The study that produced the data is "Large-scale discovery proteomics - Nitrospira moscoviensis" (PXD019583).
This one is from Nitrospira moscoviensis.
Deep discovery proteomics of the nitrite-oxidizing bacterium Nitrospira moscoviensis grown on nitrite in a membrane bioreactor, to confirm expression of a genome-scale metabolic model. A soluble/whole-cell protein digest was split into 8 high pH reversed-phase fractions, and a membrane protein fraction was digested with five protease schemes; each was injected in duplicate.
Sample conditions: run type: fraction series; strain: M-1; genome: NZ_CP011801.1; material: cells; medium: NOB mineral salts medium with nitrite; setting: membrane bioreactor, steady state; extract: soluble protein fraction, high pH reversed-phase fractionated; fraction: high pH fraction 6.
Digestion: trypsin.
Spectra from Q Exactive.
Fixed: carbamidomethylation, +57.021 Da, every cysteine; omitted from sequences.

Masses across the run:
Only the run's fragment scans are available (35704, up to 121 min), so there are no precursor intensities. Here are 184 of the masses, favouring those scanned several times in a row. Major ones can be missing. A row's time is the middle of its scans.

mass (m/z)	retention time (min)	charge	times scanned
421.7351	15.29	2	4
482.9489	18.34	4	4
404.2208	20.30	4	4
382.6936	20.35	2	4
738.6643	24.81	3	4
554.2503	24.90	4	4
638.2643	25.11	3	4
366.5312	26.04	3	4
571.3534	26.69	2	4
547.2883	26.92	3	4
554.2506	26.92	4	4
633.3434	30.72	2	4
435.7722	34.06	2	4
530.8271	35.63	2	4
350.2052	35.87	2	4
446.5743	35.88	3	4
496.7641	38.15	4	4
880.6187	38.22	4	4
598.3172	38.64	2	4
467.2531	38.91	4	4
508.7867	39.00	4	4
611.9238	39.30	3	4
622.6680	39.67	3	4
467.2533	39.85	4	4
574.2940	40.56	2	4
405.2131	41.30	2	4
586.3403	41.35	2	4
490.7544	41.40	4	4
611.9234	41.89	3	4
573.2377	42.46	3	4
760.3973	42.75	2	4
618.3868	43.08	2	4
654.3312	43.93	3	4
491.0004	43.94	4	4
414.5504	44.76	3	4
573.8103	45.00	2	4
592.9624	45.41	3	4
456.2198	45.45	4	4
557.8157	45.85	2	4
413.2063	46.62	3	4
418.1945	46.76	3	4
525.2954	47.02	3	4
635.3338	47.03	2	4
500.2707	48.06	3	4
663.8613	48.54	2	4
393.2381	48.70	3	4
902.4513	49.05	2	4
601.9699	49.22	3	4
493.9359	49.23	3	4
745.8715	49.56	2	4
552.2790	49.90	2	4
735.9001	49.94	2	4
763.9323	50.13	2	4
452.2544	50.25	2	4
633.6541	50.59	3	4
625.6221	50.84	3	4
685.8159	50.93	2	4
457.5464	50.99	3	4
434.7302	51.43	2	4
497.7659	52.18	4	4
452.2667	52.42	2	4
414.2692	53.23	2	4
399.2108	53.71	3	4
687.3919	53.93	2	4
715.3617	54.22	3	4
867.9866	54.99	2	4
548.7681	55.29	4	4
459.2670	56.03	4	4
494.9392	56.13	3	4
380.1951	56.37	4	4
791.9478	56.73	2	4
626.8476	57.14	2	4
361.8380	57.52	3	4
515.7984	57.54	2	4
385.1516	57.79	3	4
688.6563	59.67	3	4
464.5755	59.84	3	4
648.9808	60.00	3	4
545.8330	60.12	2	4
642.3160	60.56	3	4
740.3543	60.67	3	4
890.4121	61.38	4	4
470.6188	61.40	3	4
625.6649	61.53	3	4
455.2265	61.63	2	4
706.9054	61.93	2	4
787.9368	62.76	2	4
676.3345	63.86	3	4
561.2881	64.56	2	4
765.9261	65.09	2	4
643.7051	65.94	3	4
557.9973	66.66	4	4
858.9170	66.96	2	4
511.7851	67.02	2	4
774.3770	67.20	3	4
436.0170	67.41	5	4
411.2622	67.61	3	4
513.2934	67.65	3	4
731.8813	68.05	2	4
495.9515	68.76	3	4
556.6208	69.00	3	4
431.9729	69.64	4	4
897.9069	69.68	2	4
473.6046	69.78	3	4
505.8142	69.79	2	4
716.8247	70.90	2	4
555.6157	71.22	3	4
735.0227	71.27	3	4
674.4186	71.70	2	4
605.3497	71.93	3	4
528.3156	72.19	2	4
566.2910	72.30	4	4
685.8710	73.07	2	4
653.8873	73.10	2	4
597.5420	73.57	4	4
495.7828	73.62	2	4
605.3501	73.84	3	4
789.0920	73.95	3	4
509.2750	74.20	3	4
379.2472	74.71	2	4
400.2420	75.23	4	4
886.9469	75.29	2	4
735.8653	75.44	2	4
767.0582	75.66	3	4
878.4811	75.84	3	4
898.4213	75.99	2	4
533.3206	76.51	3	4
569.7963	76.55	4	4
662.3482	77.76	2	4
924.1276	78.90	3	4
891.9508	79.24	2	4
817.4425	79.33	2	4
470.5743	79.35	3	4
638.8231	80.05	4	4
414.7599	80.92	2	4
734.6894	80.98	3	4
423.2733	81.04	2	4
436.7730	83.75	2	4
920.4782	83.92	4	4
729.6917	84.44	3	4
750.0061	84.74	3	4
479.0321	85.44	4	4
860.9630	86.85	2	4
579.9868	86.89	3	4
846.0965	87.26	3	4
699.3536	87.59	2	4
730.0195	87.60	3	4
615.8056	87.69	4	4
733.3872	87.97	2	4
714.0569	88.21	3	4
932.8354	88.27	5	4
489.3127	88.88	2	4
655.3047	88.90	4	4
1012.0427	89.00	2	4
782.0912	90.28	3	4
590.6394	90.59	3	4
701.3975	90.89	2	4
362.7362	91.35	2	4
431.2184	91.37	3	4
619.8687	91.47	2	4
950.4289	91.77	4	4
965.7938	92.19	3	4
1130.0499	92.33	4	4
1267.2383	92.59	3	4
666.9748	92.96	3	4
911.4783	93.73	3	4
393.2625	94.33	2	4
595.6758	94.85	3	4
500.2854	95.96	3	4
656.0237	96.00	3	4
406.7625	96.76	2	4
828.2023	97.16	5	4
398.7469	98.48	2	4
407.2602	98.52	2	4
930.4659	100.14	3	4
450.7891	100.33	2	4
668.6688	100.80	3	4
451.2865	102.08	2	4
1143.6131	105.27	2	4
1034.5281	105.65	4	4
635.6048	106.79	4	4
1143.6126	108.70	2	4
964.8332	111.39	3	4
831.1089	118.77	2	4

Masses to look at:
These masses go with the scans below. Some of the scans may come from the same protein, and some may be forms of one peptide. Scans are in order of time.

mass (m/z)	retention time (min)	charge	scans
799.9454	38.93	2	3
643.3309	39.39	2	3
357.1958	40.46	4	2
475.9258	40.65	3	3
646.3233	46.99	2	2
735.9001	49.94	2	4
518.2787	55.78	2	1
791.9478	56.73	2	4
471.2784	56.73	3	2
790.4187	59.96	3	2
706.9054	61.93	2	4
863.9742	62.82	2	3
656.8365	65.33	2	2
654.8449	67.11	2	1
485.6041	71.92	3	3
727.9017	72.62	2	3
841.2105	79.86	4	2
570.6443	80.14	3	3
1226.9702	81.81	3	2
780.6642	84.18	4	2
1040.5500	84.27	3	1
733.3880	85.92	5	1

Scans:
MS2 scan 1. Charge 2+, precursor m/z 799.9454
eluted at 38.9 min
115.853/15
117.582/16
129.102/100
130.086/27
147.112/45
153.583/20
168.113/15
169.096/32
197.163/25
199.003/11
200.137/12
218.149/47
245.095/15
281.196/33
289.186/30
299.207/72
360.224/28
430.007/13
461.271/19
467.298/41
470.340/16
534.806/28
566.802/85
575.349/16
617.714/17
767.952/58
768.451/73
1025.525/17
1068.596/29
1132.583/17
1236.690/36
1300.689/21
What it could be:
#1 KGLPAPM(+15.99)NTVLTAAAK (0.99)
What each peak is: 129.102 = y1-H2O; 130.086 = y1-NH3; 147.112 = y1; 168.113 = b2-H2O; 169.096 = b2-NH3; 200.137 = y2-H2O; 218.149 = y2; 245.095 = internal-PM(+15.99); 281.196 = b3-H2O; 289.186 = y3; 299.207 = b3; 360.224 = y4; 461.271 = y5; 467.298 = b5; 534.806 = y11-CH4SO^2; 566.802 = y11^2; 767.952 = precursor-CH4SO^2; 768.451 = precursor-CH4SO^2 M+1; 1025.525 = b10; 1068.596 = y11-CH4SO; 1132.583 = y11; 1236.690 = y13-CH4SO; 1300.689 = y13

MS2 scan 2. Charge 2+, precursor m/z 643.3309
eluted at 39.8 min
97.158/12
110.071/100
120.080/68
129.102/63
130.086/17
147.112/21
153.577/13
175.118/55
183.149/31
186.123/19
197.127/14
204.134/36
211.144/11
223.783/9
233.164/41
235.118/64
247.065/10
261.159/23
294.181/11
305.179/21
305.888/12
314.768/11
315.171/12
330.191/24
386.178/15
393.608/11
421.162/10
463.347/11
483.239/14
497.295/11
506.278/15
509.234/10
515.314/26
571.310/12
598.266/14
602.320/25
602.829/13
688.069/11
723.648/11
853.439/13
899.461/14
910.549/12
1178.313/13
What it could be:
#1 HPIM(+15.99)FEPLTGK (0.99)
What each peak is: 110.071 = imm. H; 120.080 = imm. F; 129.102 = y1-H2O; 130.086 = y1-NH3; 147.112 = y1; 183.149 = internal-PI-CO; 186.123 = y2-H2O; 204.134 = y2; 211.144 = internal-PI; 235.118 = b2; 305.179 = y3; 330.191 = b3-H2O; 386.178 = b6^2; 515.314 = y5

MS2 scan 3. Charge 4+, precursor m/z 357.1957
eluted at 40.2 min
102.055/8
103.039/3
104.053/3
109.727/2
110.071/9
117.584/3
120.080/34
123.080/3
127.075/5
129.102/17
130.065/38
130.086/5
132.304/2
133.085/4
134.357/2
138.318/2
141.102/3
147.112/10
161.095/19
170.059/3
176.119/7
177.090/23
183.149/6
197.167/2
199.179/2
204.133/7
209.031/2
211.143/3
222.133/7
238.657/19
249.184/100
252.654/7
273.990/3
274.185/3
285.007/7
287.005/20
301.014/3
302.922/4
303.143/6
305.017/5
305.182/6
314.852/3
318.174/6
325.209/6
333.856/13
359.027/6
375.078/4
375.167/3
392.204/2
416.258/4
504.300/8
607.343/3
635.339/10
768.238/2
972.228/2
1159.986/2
Relative to scan 2, the neutral mass is about 140.11 Da heavier. The peaks in common include scan 2's y1, y2 and y3.
What it could be:
#1 RHPIMFEPLTGK (0.90)
What each peak is: 102.055 = imm. E; 104.053 = imm. M; 110.071 = imm. H; 120.080 = imm. F; 129.102 = y1-H2O; 130.086 = y1-NH3; 147.112 = y1; 204.133 = y2; 252.654 = b4^2; 305.182 = y3; 318.174 = b5^2; 504.300 = b4; 607.343 = a5; 635.339 = b5

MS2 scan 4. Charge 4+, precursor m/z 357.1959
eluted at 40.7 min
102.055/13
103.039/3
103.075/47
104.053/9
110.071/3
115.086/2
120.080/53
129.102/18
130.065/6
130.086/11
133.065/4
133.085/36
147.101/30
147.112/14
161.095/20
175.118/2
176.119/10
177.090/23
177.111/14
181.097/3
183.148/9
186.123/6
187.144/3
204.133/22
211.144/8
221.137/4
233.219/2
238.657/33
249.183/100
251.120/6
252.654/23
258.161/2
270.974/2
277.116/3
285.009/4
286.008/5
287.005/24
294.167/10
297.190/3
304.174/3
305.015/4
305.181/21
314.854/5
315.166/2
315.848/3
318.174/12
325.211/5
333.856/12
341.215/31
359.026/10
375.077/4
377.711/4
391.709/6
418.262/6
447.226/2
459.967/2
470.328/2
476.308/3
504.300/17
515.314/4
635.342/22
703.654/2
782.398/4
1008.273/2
The same precursor as scan 3 and at about the same time. Recurring here: scan 3's b4, b4^2, b5, b5^2, y1, y2 and y3.
What it could be:
#1 RHPIMFEPLTGK (0.99)
What each peak is: 102.055 = imm. E; 104.053 = imm. M; 110.071 = imm. H; 120.080 = imm. F; 129.102 = y1-H2O; 130.086 = y1-NH3; 147.112 = y1; 186.123 = y2-H2O; 204.133 = y2; 252.654 = b4^2; 258.161 = y5^2; 294.167 = b2; 305.181 = y3; 318.174 = b5^2; 391.709 = b6^2; 418.262 = y4; 447.226 = b7-H2O^2; 476.308 = a4; 504.300 = b4; 515.314 = y5; 635.342 = b5; 782.398 = b6

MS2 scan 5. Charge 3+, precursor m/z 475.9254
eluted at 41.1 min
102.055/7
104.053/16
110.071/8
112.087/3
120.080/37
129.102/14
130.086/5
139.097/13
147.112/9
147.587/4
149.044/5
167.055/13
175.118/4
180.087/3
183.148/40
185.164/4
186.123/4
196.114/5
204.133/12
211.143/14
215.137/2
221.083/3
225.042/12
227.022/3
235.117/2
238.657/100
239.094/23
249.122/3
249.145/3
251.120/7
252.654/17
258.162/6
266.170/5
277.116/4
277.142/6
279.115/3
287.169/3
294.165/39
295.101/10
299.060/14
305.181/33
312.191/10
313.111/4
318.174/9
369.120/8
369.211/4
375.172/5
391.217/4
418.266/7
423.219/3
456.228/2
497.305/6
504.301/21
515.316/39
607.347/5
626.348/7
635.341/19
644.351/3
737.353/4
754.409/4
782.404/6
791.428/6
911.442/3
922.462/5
The same neutral mass as scan 4, in a different charge state and at about the same time. Recurring here: scan 4's b5^2, b6, y1, y2, y3, y4, y5 and y5^2.
What it could be:
#1 RHPIMFEPLTGK (0.99)
What each peak is: 102.055 = imm. E; 104.053 = imm. M; 110.071 = imm. H; 112.087 = imm. R-NH3; 120.080 = imm. F; 129.102 = y1-H2O; 130.086 = y1-NH3; 147.112 = y1; 147.587 = b2^2; 183.148 = internal-PI-CO; 186.123 = y2-H2O; 196.114 = b3^2; 204.133 = y2; 211.143 = internal-PI; 215.137 = internal-LT; 235.117 = internal-HP; 249.122 = internal-FE-CO; 251.120 = internal-MF-CO; 252.654 = b4^2; 258.162 = y5^2; 266.170 = a2; 277.116 = internal-FE; 277.142 = b2-NH3; 279.115 = internal-MF; 287.169 = y3-H2O; 294.165 = b2; 305.181 = y3; 312.191 = internal-PLT; 318.174 = b5^2; 369.211 = internal-PLTG; 391.217 = b3; 418.266 = y4; 456.228 = b7^2; 497.305 = y5-H2O; 504.301 = b4; 515.316 = y5; 607.347 = a5; 626.348 = y6-H2O; 635.341 = b5; 644.351 = y6; 754.409 = a6; 782.404 = b6; 791.428 = y7; 911.442 = b7; 922.462 = y8

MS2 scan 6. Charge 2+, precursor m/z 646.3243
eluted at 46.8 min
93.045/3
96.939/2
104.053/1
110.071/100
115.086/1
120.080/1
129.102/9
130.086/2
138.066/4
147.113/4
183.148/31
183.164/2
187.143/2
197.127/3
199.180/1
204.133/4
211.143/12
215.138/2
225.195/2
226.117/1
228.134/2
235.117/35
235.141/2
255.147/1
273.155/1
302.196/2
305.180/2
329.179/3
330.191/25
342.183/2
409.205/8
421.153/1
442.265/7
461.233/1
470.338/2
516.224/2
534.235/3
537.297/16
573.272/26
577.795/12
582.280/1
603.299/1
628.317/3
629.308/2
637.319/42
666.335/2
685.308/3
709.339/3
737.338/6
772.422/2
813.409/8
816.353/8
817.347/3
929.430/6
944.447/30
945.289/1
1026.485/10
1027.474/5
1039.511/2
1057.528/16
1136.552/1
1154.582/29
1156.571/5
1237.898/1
Relative to scan 2, this peptide measures about 5.99 Da heavier. Shared peaks include that scan's b2, y1, y2 and y3.
What it could be:
#1 HPIMFEPLTGK plus a sodium ion in place of a proton (+21.982 Da), site not determined (0.90)
What each peak is: 104.053 = imm. M; 110.071 = imm. H; 120.080 = imm. F; 129.102 = y1-H2O; 130.086 = y1-NH3; 147.113 = y1; 183.148 = internal-PI-CO; 187.143 = internal-LT-CO; 197.127 = internal-LT-H2O; 204.133 = y2; 211.143 = internal-PI; 215.138 = internal-LT; 235.117 = b2; 305.180 = y3; 330.191 = b3-H2O; 342.183 = internal-PIM; 461.233 = b4-H2O; 573.272 = b10^2; 577.795 = y10^2; 637.319 = precursor-H2O^2; 666.335 = y6; 813.409 = y7; 944.447 = y8; 1039.511 = y9-H2O; 1057.528 = y9; 1154.582 = y10

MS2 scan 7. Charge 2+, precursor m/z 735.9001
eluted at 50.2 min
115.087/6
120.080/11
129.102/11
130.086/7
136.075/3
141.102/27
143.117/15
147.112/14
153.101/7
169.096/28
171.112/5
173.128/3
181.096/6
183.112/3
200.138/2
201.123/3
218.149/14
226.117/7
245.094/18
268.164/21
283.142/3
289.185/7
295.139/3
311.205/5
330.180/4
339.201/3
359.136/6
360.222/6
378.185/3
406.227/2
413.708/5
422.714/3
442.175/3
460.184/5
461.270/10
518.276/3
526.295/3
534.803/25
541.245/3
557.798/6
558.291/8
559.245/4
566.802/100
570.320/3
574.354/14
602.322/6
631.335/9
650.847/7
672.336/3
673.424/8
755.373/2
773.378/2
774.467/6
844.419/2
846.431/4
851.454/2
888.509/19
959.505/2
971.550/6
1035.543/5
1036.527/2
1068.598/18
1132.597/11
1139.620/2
Relative to scan 1, this peptide measures about 128.09 Da lighter. The peaks in common include scan 1's y1, y2, y3, y4, y5, y11 and y11^2. Moved by the same mass: scan 1's b3 to 171.112 (b2 here), b5 to 339.201 (b4 here).
What it could be:
#1 GLPAPM(+15.99)NTVLTAAAK (0.99)
What each peak is: 129.102 = y1-H2O; 130.086 = y1-NH3; 141.102 = internal-PA-CO; 143.117 = a2; 147.112 = y1; 153.101 = b2-H2O; 169.096 = internal-PA; 171.112 = b2; 200.138 = y2-H2O; 201.123 = y2-NH3; 218.149 = y2; 245.094 = internal-PM(+15.99); 268.164 = b3; 289.185 = y3; 311.205 = a4; 339.201 = b4; 359.136 = internal-PM(+15.99)N; 360.222 = y4; 460.184 = internal-PM(+15.99)NT; 461.270 = y5; 518.276 = y10^2; 534.803 = y11-CH4SO^2; 557.798 = y11-H2O^2; 558.291 = y11-NH3^2; 566.802 = y11^2; 570.320 = y12-CH4SO^2; 574.354 = y6; 602.322 = y12^2; 650.847 = y13^2; 672.336 = internal-PM(+15.99)NTVL; 673.424 = y7; 774.467 = y8; 888.509 = y9; 971.550 = y10-CH4SO; 1035.543 = y10; 1068.598 = y11-CH4SO; 1132.597 = y11

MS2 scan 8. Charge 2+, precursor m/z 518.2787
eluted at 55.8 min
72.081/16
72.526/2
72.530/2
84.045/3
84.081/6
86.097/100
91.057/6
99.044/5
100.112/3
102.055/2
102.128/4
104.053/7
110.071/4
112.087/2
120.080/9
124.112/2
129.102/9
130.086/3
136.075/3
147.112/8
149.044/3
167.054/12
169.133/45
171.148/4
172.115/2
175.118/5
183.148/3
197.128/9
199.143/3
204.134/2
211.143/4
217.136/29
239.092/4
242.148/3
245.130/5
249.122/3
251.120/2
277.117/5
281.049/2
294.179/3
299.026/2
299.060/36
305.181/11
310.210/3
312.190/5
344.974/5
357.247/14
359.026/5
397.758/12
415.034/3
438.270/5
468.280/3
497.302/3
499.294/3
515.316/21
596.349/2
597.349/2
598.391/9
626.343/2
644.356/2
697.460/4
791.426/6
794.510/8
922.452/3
Relative to scan 3, the neutral mass is about 390.21 Da lighter. The peaks in common include scan 3's y1, y2 and y3. Shifted by that mass: scan 3's b5 to 245.130 (b2 here).
What it could be:
#1 IMFEPLTGK (0.99)
What each peak is: 84.045 = imm. E-H2O; 84.081 = imm. K-NH3; 86.097 = imm. L/I; 102.055 = imm. E; 104.053 = imm. M; 120.080 = imm. F; 129.102 = y1-H2O; 130.086 = y1-NH3; 147.112 = y1; 183.148 = internal-PL-CO; 204.134 = y2; 211.143 = internal-PL; 217.136 = a2; 245.130 = b2; 249.122 = internal-FE-CO; 277.117 = internal-FE; 294.179 = internal-PLT-H2O; 305.181 = y3; 312.190 = internal-PLT; 497.302 = y5-H2O; 515.316 = y5; 626.343 = y6-H2O; 644.356 = y6; 791.426 = y7

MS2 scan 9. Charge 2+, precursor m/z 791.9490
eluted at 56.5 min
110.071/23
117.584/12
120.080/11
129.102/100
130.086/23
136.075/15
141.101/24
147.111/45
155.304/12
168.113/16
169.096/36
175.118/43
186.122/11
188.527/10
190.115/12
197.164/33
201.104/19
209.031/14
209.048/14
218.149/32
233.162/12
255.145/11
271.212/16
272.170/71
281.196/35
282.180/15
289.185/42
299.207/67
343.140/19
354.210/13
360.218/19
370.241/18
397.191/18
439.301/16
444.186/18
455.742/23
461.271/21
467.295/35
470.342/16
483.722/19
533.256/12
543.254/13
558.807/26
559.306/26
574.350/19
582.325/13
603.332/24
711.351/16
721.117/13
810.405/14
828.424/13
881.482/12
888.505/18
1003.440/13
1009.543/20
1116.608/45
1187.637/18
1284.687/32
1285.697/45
Compared with scan 1, the neutral mass is about 15.99 Da lighter. Recurring here: scan 1's b3, b5, y1, y2, y3, y4 and y5. Shifted by that mass, divided by the ion's charge: scan 1's b10 to 1009.543, y11 to 1116.608, y11^2 to 558.807, y13 to 1284.687.
What it could be:
#1 KGLPAPMNTVLTAAAK (0.99)
What each peak is: 129.102 = y1-H2O; 130.086 = y1-NH3; 147.111 = y1; 168.113 = b2-H2O; 169.096 = b2-NH3; 186.122 = b2; 218.149 = y2; 271.212 = a3; 281.196 = b3-H2O; 282.180 = b3-NH3; 289.185 = y3; 299.207 = b3; 343.140 = internal-PMN; 360.218 = y4; 439.301 = a5; 444.186 = internal-PMNT; 455.742 = b9^2; 461.271 = y5; 467.295 = b5; 543.254 = internal-PMNTV; 558.807 = y11^2; 559.306 = y11^2 M+1; 574.350 = y6; 603.332 = b12-H2O^2; 888.505 = y9; 1009.543 = b10; 1116.608 = y11; 1187.637 = y12; 1284.687 = y13; 1285.697 = y13 M+1

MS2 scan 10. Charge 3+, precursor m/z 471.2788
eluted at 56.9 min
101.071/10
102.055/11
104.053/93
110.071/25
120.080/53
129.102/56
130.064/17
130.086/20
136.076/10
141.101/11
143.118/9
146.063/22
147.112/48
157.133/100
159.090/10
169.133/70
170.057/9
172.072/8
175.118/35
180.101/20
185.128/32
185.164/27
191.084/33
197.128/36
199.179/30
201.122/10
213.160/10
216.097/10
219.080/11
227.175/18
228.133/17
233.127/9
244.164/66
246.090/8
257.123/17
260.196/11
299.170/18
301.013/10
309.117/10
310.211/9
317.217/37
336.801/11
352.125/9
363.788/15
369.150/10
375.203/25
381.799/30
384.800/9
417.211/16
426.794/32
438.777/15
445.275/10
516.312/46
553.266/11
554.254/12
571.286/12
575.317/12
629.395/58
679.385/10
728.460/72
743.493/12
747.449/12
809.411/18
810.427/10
What it could be:
#1 AINGNTIVLAQGLK (0.99)
What each peak is: 101.071 = imm. Q; 129.102 = y1-H2O; 130.086 = y1-NH3; 147.112 = y1; 157.133 = a2; 185.128 = b2; 257.123 = internal-AQG; 260.196 = y2; 299.170 = b3; 317.217 = y3; 445.275 = y4; 516.312 = y5; 553.266 = b6-H2O; 554.254 = b6-NH3; 571.286 = b6; 629.395 = y6; 728.460 = y7

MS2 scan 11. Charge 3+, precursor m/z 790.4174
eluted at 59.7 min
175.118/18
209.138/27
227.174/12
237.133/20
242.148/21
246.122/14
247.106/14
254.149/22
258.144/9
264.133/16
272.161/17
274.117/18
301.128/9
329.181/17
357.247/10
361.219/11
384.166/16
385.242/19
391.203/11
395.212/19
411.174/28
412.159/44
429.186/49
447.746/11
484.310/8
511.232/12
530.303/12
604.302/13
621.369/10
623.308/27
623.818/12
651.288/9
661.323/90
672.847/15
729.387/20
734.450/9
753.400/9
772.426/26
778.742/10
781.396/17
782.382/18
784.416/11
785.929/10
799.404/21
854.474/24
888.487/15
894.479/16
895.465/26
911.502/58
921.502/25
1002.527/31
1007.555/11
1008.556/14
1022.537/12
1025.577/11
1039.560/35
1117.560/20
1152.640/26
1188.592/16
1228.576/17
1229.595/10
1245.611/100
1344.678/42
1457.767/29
What it could be:
#1 QYHVGTLILVGADNVKGNEVSR (0.99)
What each peak is: 175.118 = y1; 209.138 = internal-HV-CO; 227.174 = internal-LI; 237.133 = internal-HV; 254.149 = internal-GTL-H2O; 258.144 = internal-VGT; 264.133 = a2; 272.161 = internal-GTL; 274.117 = b2-H2O; 301.128 = internal-YH; 361.219 = y3; 385.242 = internal-GTLI; 391.203 = b7-H2O^2; 395.212 = y7^2; 411.174 = b3-H2O; 412.159 = b3-NH3; 429.186 = b3; 447.746 = b8-H2O^2; 511.232 = b4-NH3; 604.302 = y5; 623.308 = y12^2; 661.323 = y6; 672.847 = y13^2; 729.387 = y14^2; 781.396 = b7-H2O; 782.382 = b7-NH3; 784.416 = precursor-H2O^3; 785.929 = y15^2; 799.404 = b7; 888.487 = y8; 894.479 = b8-H2O; 895.465 = b8-NH3; 921.502 = y18^2; 1002.527 = y9; 1007.555 = b9-H2O; 1008.556 = b9-NH3; 1025.577 = b9; 1039.560 = y20^2; 1117.560 = y10; 1188.592 = y11; 1228.576 = y12-NH3; 1245.611 = y12; 1344.678 = y13; 1457.767 = y14

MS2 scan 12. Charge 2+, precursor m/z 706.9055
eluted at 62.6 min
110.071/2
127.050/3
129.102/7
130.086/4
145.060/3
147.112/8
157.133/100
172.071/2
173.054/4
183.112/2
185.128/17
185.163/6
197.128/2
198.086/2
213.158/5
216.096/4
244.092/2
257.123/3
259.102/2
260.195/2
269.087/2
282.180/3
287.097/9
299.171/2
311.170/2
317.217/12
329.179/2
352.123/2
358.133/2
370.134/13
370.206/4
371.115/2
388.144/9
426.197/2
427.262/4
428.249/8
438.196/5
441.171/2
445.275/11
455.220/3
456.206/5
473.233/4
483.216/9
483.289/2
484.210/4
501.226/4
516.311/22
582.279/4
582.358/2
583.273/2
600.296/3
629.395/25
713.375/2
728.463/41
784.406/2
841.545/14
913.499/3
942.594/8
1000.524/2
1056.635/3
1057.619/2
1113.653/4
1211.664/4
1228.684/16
Against scan 10, the neutral mass is about 0.98 Da heavier. The peaks in common include scan 10's b2, y1, y2, y3, y4, y5, y6 and y7.
What it could be:
#1 AIN(+0.98)GNTIVLAQGLK (0.90)
#2 AINGN(+0.98)TIVLAQGLK (0.05)
These differ only in where the modification sits.
What each peak is (first sequence): 129.102 = y1-H2O; 130.086 = y1-NH3; 145.060 = internal-N(+0.98)G-CO; 147.112 = y1; 157.133 = a2; 172.071 = internal-GN; 173.054 = internal-N(+0.98)G; 185.128 = b2; 185.163 = internal-IV-CO; 198.086 = internal-NT-H2O; 213.158 = internal-IV; 216.096 = internal-NT; 257.123 = internal-AQG; 260.195 = y2; 287.097 = internal-N(+0.98)GN; 299.171 = internal-QGL; 311.170 = internal-NTI-H2O; 317.217 = y3; 329.179 = internal-NTI; 370.206 = internal-LAQG; 388.144 = internal-N(+0.98)GNT; 427.262 = y4-H2O; 428.249 = y4-NH3; 445.275 = y4; 516.311 = y5; 629.395 = y6; 728.463 = y7; 841.545 = y8; 942.594 = y9; 1056.635 = y10; 1113.653 = y11; 1211.664 = y12-NH3; 1228.684 = y12

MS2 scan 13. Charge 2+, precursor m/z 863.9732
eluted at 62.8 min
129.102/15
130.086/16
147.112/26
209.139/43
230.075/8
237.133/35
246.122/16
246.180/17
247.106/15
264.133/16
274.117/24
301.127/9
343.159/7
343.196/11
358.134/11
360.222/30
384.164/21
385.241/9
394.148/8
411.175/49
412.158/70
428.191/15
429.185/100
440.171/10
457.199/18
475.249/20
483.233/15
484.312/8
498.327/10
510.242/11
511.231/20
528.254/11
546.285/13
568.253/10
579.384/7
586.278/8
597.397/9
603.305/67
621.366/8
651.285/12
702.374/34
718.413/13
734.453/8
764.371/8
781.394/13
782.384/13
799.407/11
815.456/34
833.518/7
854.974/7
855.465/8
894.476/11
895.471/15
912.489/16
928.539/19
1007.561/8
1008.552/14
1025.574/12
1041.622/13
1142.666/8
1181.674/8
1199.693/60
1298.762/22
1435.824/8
Relative to scan 11, this peptide measures about 642.30 Da lighter. The peaks in common include scan 11's b3, b7 and b9. Shifted by that mass: scan 11's y9 to 360.222 (y3 here), y11 to 546.285 (y5 here), y12 to 603.305 (y6 here), y13 to 702.374 (y7 here), y14 to 815.456 (y8 here).
What it could be:
#1 QYHVGTLILVGADNVK (0.99)
What each peak is: 129.102 = y1-H2O; 130.086 = y1-NH3; 147.112 = y1; 209.139 = internal-HV-CO; 230.075 = internal-DN; 237.133 = internal-HV; 246.180 = y2; 264.133 = a2; 274.117 = b2-H2O; 301.127 = internal-YH; 343.159 = internal-VGAD; 343.196 = y3-NH3; 358.134 = internal-GADN; 360.222 = y3; 385.241 = internal-GTLI; 411.175 = b3-H2O; 412.158 = b3-NH3; 429.185 = b3; 475.249 = y4; 510.242 = b4-H2O; 511.231 = b4-NH3; 528.254 = b4; 546.285 = y5; 568.253 = b5-NH3; 586.278 = y6-NH3; 603.305 = y6; 702.374 = y7; 718.413 = y14^2; 781.394 = b7-H2O; 782.384 = b7-NH3; 799.407 = b7; 815.456 = y8; 854.974 = precursor-H2O^2; 855.465 = precursor-NH3^2; 894.476 = b8-H2O; 912.489 = b8; 928.539 = y9; 1007.561 = b9-H2O; 1008.552 = b9-NH3; 1025.574 = b9; 1041.622 = y10; 1142.666 = y11; 1199.693 = y12; 1298.762 = y13; 1435.824 = y14

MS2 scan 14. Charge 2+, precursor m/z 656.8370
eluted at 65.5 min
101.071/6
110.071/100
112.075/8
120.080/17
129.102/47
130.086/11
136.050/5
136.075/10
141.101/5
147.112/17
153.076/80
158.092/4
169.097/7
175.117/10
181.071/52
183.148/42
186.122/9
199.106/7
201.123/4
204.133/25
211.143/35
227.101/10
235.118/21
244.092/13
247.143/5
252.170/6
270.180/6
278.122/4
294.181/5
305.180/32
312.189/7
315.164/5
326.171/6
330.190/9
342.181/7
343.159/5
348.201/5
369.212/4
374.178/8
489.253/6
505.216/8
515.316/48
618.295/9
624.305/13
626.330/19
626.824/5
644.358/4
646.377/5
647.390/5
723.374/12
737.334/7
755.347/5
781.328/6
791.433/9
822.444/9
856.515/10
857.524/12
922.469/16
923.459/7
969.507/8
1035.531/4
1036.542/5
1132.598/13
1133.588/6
Compared with scan 6, this peptide measures about 21.03 Da heavier. The peaks in common include that scan's y1, y2 and y3.
What it could be:
#1 (+43.01)-HPIMFEPLTGK (0.90)
What each peak is: 110.071 = imm. H; 120.080 = imm. F; 129.102 = y1-H2O; 130.086 = y1-NH3; 147.112 = y1; 153.076 = a1; 181.071 = b1; 183.148 = internal-PI-CO; 186.122 = y2-H2O; 199.106 = internal-EP-CO; 204.133 = y2; 211.143 = internal-PI; 227.101 = internal-EP; 278.122 = b2; 294.181 = internal-PLT-H2O; 305.180 = y3; 312.189 = internal-PLT; 342.181 = internal-PIM; 369.212 = internal-PLTG; 489.253 = internal-PIMF; 515.316 = y5; 618.295 = internal-PIMFE; 644.358 = y6; 791.433 = y7; 922.469 = y8; 1132.598 = y10

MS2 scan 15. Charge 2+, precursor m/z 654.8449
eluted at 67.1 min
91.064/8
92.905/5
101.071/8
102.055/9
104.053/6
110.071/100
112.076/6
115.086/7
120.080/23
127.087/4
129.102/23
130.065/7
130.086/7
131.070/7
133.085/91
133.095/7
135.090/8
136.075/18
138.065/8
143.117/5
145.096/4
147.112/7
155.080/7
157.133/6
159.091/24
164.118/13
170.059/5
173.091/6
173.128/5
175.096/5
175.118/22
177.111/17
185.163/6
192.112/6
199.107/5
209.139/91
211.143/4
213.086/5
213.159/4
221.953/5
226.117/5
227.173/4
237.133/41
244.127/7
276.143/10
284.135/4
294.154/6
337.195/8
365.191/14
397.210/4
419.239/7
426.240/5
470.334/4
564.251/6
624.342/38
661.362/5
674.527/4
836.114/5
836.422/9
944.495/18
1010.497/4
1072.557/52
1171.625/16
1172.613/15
What it could be:
#1 HVGAPWLEMIR (0.99)
What each peak is: 102.055 = imm. E; 104.053 = imm. M; 110.071 = imm. H; 159.091 = imm. W; 175.118 = y1; 209.139 = a2; 226.117 = internal-GAP; 237.133 = b2; 276.143 = b3-H2O; 284.135 = internal-PW; 294.154 = b3; 337.195 = a4; 365.191 = b4; 419.239 = y3; 661.362 = y5; 944.495 = y7; 1072.557 = y9; 1171.625 = y10

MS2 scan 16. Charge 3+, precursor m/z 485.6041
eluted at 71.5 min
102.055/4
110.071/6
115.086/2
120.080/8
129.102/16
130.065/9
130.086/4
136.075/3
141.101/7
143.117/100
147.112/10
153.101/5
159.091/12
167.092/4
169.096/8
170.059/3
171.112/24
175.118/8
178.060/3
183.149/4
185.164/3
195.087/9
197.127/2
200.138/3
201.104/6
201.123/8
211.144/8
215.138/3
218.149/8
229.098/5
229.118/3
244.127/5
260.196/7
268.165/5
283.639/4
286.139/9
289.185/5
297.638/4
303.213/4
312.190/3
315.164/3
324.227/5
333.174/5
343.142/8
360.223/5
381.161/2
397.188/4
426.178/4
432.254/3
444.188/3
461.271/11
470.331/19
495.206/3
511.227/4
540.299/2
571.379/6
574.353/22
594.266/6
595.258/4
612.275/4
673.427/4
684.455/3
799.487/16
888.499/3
Relative to scan 7, this peptide measures about 16.00 Da lighter. Recurring here: that scan's b3, y1, y2, y3, y4, y5, y6 and y7.
What it could be:
#1 GLPAPMNTVLTAAAK (0.99)
What each peak is: 129.102 = y1-H2O; 130.086 = y1-NH3; 141.101 = internal-PA-CO; 143.117 = a2; 147.112 = y1; 153.101 = b2-H2O; 169.096 = internal-PA; 171.112 = b2; 183.149 = internal-LP-CO; 197.127 = internal-LT-H2O; 200.138 = y2-H2O; 201.104 = internal-PM-CO; 201.123 = y2-NH3; 211.144 = internal-LP; 215.138 = internal-LT; 218.149 = y2; 229.098 = internal-PM; 244.127 = internal-TAA; 268.165 = b3; 289.185 = y3; 315.164 = internal-NTV; 343.142 = internal-PMN; 360.223 = y4; 397.188 = internal-PAPM; 444.188 = internal-PMNT; 461.271 = y5; 511.227 = internal-PAPMN; 574.353 = y6; 612.275 = internal-PAPMNT; 673.427 = y7

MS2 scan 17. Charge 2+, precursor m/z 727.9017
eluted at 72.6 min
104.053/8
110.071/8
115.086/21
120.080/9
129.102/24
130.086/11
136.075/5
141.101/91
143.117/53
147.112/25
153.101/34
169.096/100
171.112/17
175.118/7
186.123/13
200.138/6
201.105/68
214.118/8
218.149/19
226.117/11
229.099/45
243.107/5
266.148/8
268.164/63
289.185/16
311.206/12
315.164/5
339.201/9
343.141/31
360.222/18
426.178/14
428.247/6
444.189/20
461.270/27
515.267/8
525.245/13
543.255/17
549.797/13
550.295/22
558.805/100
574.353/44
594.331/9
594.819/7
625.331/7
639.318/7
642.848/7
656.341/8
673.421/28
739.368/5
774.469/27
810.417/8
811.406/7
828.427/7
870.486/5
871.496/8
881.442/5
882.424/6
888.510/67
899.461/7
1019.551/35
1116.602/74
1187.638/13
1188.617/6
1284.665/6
The same neutral mass as scan 16, in a different charge state. Shared peaks include that scan's b3, y1, y2, y3, y4, y5, y6 and y7.
What it could be:
#1 GLPAPMNTVLTAAAK (0.99)
What each peak is: 104.053 = imm. M; 129.102 = y1-H2O; 130.086 = y1-NH3; 141.101 = internal-PA-CO; 143.117 = a2; 147.112 = y1; 153.101 = b2-H2O; 169.096 = internal-PA; 171.112 = b2; 200.138 = y2-H2O; 201.105 = internal-PM-CO; 214.118 = internal-AAA; 218.149 = y2; 229.099 = internal-PM; 266.148 = internal-PAP; 268.164 = b3; 289.185 = y3; 311.206 = a4; 315.164 = internal-NTV; 339.201 = b4; 343.141 = internal-PMN; 360.222 = y4; 428.247 = internal-NTVL; 444.189 = internal-PMNT; 461.270 = y5; 543.255 = internal-PMNTV; 549.797 = y11-H2O^2; 550.295 = y11-NH3^2; 558.805 = y11^2; 574.353 = y6; 642.848 = y13^2; 656.341 = internal-PMNTVL; 673.421 = y7; 774.469 = y8; 881.442 = b9; 888.510 = y9; 1019.551 = y10; 1116.602 = y11; 1187.638 = y12

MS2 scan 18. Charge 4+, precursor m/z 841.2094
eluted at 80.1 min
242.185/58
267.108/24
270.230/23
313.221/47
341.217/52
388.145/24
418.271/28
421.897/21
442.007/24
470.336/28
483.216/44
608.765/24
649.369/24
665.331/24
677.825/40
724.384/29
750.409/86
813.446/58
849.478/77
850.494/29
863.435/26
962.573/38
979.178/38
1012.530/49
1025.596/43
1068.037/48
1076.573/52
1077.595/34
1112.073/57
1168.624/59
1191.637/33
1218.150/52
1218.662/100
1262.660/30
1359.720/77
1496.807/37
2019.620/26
What it could be:
#1 IKAIN(+0.98)GNTIVLAQGLKNDHPANDIVTVEFVR picked at isotope +1 (0.75)
#2 IKAINGN(+0.98)TIVLAQGLKNDHPANDIVTVEFVR picked at isotope +1 (0.15)
What each peak is (first sequence): 242.185 = b2; 313.221 = b3; 388.145 = internal-N(+0.98)GNT; 649.369 = y5; 750.409 = y6; 813.446 = b8; 849.478 = y7; 863.435 = y15^2; 962.573 = y8; 979.178 = y27^3; 1012.530 = y18^2; 1025.596 = b10; 1068.037 = y19-NH3^2; 1076.573 = y19^2; 1077.595 = y9; 1112.073 = y20^2; 1168.624 = y21^2; 1191.637 = y10; 1218.150 = y22^2; 1262.660 = y11; 1359.720 = y12; 1496.807 = y13

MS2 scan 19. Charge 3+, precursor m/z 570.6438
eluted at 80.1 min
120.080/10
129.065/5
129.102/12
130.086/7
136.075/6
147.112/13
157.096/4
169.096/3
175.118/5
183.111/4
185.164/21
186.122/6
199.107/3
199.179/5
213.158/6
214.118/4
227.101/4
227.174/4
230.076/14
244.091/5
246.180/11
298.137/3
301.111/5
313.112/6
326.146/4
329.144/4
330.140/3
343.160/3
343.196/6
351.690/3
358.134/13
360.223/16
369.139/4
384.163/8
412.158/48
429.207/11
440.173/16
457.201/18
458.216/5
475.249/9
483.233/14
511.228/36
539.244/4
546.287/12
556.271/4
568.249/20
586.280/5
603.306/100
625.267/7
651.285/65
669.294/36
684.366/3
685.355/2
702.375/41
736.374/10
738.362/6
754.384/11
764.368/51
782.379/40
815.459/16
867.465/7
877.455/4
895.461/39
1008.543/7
Against scan 13, the neutral mass is about 17.02 Da lighter. The peaks in common include that scan's y1, y2, y3, y4, y5, y6, y7 and y8. Shifted by that mass: that scan's b3 to 412.158, b4 to 511.228, b7 to 782.379, b8 to 895.461, b9 to 1008.543.
What it could be:
#1 (-17.03)-QYHVGTLILVGADNVK (0.99)
What each peak is: 129.065 = internal-GA; 129.102 = y1-H2O; 130.086 = y1-NH3; 136.075 = imm. Y; 147.112 = y1; 157.096 = internal-VG; 185.164 = internal-LV-CO; 186.122 = internal-NV-CO; 199.179 = internal-LI-CO; 213.158 = internal-LV; 214.118 = internal-NV; 227.174 = internal-LI; 230.076 = internal-DN; 244.091 = internal-GAD; 246.180 = y2; 301.111 = internal-ADN; 326.146 = b6-H2O^2; 329.144 = internal-DNV; 343.160 = internal-VGAD; 343.196 = y3-NH3; 351.690 = y7^2; 358.134 = internal-GADN; 360.223 = y3; 384.163 = a3; 412.158 = b3; 475.249 = y4; 483.233 = a4; 511.228 = b4; 546.287 = y5; 568.249 = b5; 586.280 = y6-NH3; 603.306 = y6; 651.285 = b6-H2O; 669.294 = b6; 684.366 = y7-H2O; 685.355 = y7-NH3; 702.375 = y7; 754.384 = a7; 764.368 = b7-H2O; 782.379 = b7; 815.459 = y8; 867.465 = a8; 877.455 = b8-H2O; 895.461 = b8; 1008.543 = b9

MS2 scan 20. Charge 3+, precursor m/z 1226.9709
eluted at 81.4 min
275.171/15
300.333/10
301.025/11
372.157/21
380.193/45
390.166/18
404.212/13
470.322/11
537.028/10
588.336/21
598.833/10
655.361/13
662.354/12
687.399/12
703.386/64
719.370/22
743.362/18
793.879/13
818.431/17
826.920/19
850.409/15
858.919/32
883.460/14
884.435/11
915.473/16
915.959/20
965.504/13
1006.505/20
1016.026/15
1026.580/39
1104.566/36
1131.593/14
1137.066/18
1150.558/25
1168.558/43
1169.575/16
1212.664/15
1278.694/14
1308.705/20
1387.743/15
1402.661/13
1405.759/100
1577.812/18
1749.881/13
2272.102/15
What it could be:
#1 ELM(+15.99)VQVHDTVPHTVNIVTAGN(+0.98)PPGQPIEVALEAGK picked at isotope +1 (0.75)
#2 ELM(+15.99)VQVHDTVPHTVNIVTAGNPPGQPIEVALEAGK picked at isotope +2 (0.10)
The extra dalton could be deamidation or an isotope peak.
What each peak is (first sequence): 275.171 = y3; 372.157 = b3-H2O; 380.193 = internal-PPGQ; 390.166 = b3; 404.212 = y4; 588.336 = y6; 662.354 = internal-PHTVNI; 687.399 = y7; 703.386 = y14^2; 743.362 = b13-H2O^2; 850.409 = b15-NH3^2; 858.919 = b15^2; 915.473 = b16^2; 1006.505 = b18-H2O^2; 1026.580 = y10; 1104.566 = b10-CH4SO; 1137.066 = b21^2; 1150.558 = b10-H2O; 1168.558 = b10; 1308.705 = y13; 1387.743 = y14-H2O; 1402.661 = b12; 1405.759 = y14; 1577.812 = y16; 1749.881 = y18

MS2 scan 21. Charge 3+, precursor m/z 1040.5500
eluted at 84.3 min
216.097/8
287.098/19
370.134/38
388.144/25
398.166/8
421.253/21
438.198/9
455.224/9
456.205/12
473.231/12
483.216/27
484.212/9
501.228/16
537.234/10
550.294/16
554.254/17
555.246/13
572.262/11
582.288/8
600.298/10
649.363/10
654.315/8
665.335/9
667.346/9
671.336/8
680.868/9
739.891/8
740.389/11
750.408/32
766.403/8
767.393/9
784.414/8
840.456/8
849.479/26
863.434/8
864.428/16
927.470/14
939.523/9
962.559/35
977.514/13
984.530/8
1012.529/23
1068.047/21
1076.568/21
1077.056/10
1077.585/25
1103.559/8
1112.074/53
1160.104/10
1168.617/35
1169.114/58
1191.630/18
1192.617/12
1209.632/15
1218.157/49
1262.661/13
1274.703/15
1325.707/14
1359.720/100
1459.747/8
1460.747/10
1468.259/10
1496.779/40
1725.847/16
What it could be:
#1 AIN(+0.98)GNTIVLAQGLKNDHPANDIVTVEFVR (0.75)
What each peak is: 216.097 = internal-NT; 287.098 = internal-N(+0.98)GN; 388.144 = internal-N(+0.98)GNT; 398.166 = internal-PAND; 421.253 = y3; 550.294 = y4; 554.254 = b6-H2O; 572.262 = b6; 649.363 = y5; 667.346 = b7-H2O; 739.891 = y13-H2O^2; 740.389 = y13-NH3^2; 750.408 = y6; 766.403 = b8-H2O; 767.393 = b8-NH3; 784.414 = b8; 849.479 = y7; 863.434 = y15^2; 927.470 = y16^2; 962.559 = y8; 1012.529 = y18^2; 1068.047 = y19-NH3^2; 1076.568 = y19^2; 1077.585 = y9; 1103.559 = y20-NH3^2; 1112.074 = y20^2; 1160.104 = y21-NH3^2; 1168.617 = y21^2; 1169.114 = y21^2 M+1; 1191.630 = y10; 1209.632 = y22-NH3^2; 1218.157 = y22^2; 1262.661 = y11; 1274.703 = y23^2; 1359.720 = y12; 1459.747 = y27-NH3^2; 1468.259 = y27^2; 1496.779 = y13; 1725.847 = y15

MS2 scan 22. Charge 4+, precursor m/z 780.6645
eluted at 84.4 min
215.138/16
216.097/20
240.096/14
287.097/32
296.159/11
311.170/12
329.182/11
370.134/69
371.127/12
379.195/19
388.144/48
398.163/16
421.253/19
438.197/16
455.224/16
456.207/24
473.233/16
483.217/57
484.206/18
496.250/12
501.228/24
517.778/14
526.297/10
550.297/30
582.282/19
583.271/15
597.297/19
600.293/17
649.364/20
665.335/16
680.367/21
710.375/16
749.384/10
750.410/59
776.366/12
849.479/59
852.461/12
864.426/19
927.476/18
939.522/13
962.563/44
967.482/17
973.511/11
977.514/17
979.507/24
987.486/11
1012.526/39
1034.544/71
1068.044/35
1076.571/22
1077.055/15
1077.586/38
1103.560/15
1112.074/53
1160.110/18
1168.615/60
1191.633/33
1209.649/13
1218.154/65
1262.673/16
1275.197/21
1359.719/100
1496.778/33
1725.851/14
What it could be:
#1 AIN(+0.98)GNTIVLAQGLKNDHPANDIVTVEFVR (0.75)
#2 AINGN(+0.98)TIVLAQGLKNDHPANDIVTVEFVR (0.20)
These differ only in where the modification sits.
What each peak is (first sequence): 215.138 = internal-TI; 216.097 = internal-NT; 287.097 = internal-N(+0.98)GN; 311.170 = internal-NTI-H2O; 329.182 = internal-NTI; 388.144 = internal-N(+0.98)GNT; 398.163 = internal-PAND; 421.253 = y3; 550.297 = y4; 649.364 = y5; 680.367 = y12^2; 750.410 = y6; 849.479 = y7; 927.476 = y16^2; 962.563 = y8; 1012.526 = y18^2; 1068.044 = y19-NH3^2; 1077.586 = y9; 1103.560 = y20-NH3^2; 1112.074 = y20^2; 1160.110 = y21-NH3^2; 1168.615 = y21^2; 1191.633 = y10; 1218.154 = y22^2; 1262.673 = y11; 1359.719 = y12; 1496.778 = y13; 1725.851 = y15

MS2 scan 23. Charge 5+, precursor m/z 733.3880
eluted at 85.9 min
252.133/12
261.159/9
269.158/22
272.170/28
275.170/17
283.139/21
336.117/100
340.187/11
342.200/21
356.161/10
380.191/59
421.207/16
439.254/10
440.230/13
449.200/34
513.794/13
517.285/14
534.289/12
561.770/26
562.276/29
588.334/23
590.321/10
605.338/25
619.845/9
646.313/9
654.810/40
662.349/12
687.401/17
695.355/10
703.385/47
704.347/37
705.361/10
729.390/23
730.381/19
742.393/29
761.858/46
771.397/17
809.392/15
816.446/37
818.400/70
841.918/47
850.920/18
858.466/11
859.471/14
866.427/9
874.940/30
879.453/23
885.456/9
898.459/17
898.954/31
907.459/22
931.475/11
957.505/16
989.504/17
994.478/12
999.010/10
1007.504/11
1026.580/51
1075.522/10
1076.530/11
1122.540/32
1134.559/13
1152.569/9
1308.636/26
What it could be:
#1 ELMVQVHDTVPHTVNIVTAGNPPGQPIEVALEAGK picked at isotope +2 (0.85)
What each peak is: 252.133 = internal-PPG; 275.170 = y3; 283.139 = internal-PGQ; 340.187 = internal-PIE; 342.200 = internal-IEV; 356.161 = b3-H2O; 380.191 = internal-PPGQ; 439.254 = internal-PIEV; 513.794 = y10^2; 588.334 = y6; 687.401 = y7; 703.385 = y14^2; 729.390 = precursor-H2O^5; 816.446 = y8; 841.918 = b15-H2O^2; 850.920 = b15^2; 898.459 = b16-H2O^2; 898.954 = b16-NH3^2; 907.459 = b16^2; 999.010 = b18-NH3^2; 1026.580 = y10; 1134.559 = b10-H2O; 1152.569 = b10

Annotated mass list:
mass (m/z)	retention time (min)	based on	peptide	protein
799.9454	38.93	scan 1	KGLPAPM(+15.99)NTVLTAAAK	Plastocyanin-like domain-containing protein (A0A0K2GHG0)
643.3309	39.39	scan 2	HPIM(+15.99)FEPLTGK	Plastocyanin-like domain-containing protein (A0A0K2GHG0)
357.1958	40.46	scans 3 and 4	RHPIMFEPLTGK	Plastocyanin-like domain-containing protein (A0A0K2GHG0)
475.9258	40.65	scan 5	RHPIMFEPLTGK	Plastocyanin-like domain-containing protein (A0A0K2GHG0)
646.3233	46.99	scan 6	HPIMFEPLTGK and a sodium ion in place of a proton (+21.982 Da), position not fixed by the fragments	Plastocyanin-like domain-containing protein (A0A0K2GHG0)
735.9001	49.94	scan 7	GLPAPM(+15.99)NTVLTAAAK	Plastocyanin-like domain-containing protein (A0A0K2GHG0)
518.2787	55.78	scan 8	IMFEPLTGK	Plastocyanin-like domain-containing protein (A0A0K2GHG0)
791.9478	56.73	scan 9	KGLPAPMNTVLTAAAK	Plastocyanin-like domain-containing protein (A0A0K2GHG0)
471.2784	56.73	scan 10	AINGNTIVLAQGLK	Plastocyanin-like domain-containing protein (A0A0K2GHG0)
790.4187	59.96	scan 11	QYHVGTLILVGADNVKGNEVSR	Plastocyanin-like domain-containing protein (A0A0K2GHG0)
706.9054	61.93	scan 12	AIN(+0.98)GNTIVLAQGLK (site uncertain)	Plastocyanin-like domain-containing protein (A0A0K2GHG0)
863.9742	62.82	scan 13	QYHVGTLILVGADNVK	Plastocyanin-like domain-containing protein (A0A0K2GHG0)
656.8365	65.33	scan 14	(+43.01)-HPIMFEPLTGK	Plastocyanin-like domain-containing protein (A0A0K2GHG0)
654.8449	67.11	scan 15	HVGAPWLEMIR	Plastocyanin-like domain-containing protein (A0A0K2GHG0)
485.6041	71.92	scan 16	GLPAPMNTVLTAAAK	Plastocyanin-like domain-containing protein (A0A0K2GHG0)
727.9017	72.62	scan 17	GLPAPMNTVLTAAAK	Plastocyanin-like domain-containing protein (A0A0K2GHG0)
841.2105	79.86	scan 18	IKAIN(+0.98)GNTIVLAQGLKNDHPANDIVTVEFVR picked at isotope +1 (uncertain)	Plastocyanin-like domain-containing protein (A0A0K2GHG0)
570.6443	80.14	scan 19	(-17.03)-QYHVGTLILVGADNVK	Plastocyanin-like domain-containing protein (A0A0K2GHG0)
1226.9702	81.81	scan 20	ELM(+15.99)VQVHDTVPHTVNIVTAGN(+0.98)PPGQPIEVALEAGK picked at isotope +1 (uncertain)	Plastocyanin-like domain-containing protein (A0A0K2GHG0)
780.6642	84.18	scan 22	AIN(+0.98)GNTIVLAQGLKNDHPANDIVTVEFVR (site uncertain)	Plastocyanin-like domain-containing protein (A0A0K2GHG0)
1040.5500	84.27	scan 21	AIN(+0.98)GNTIVLAQGLKNDHPANDIVTVEFVR (uncertain)	Plastocyanin-like domain-containing protein (A0A0K2GHG0), if the peptide is right
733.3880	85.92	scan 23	ELMVQVHDTVPHTVNIVTAGNPPGQPIEVALEAGK picked at isotope +2	Plastocyanin-like domain-containing protein (A0A0K2GHG0)

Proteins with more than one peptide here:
- Scans 1, 2, 3, 4, 5, 6, 7, 8, 9, 10, 11, 12, 13, 14, 15, 16, 17, 18, 19, 20, 22 and 23: 12 peptides of Plastocyanin-like domain-containing protein (NITMOv2_3660, A0A0K2GHG0). These scans cover residues 661-672, 692-702, 852-867, 880-932 and 1006-1040 of its 1614 residues. Scan 21 may belong here too.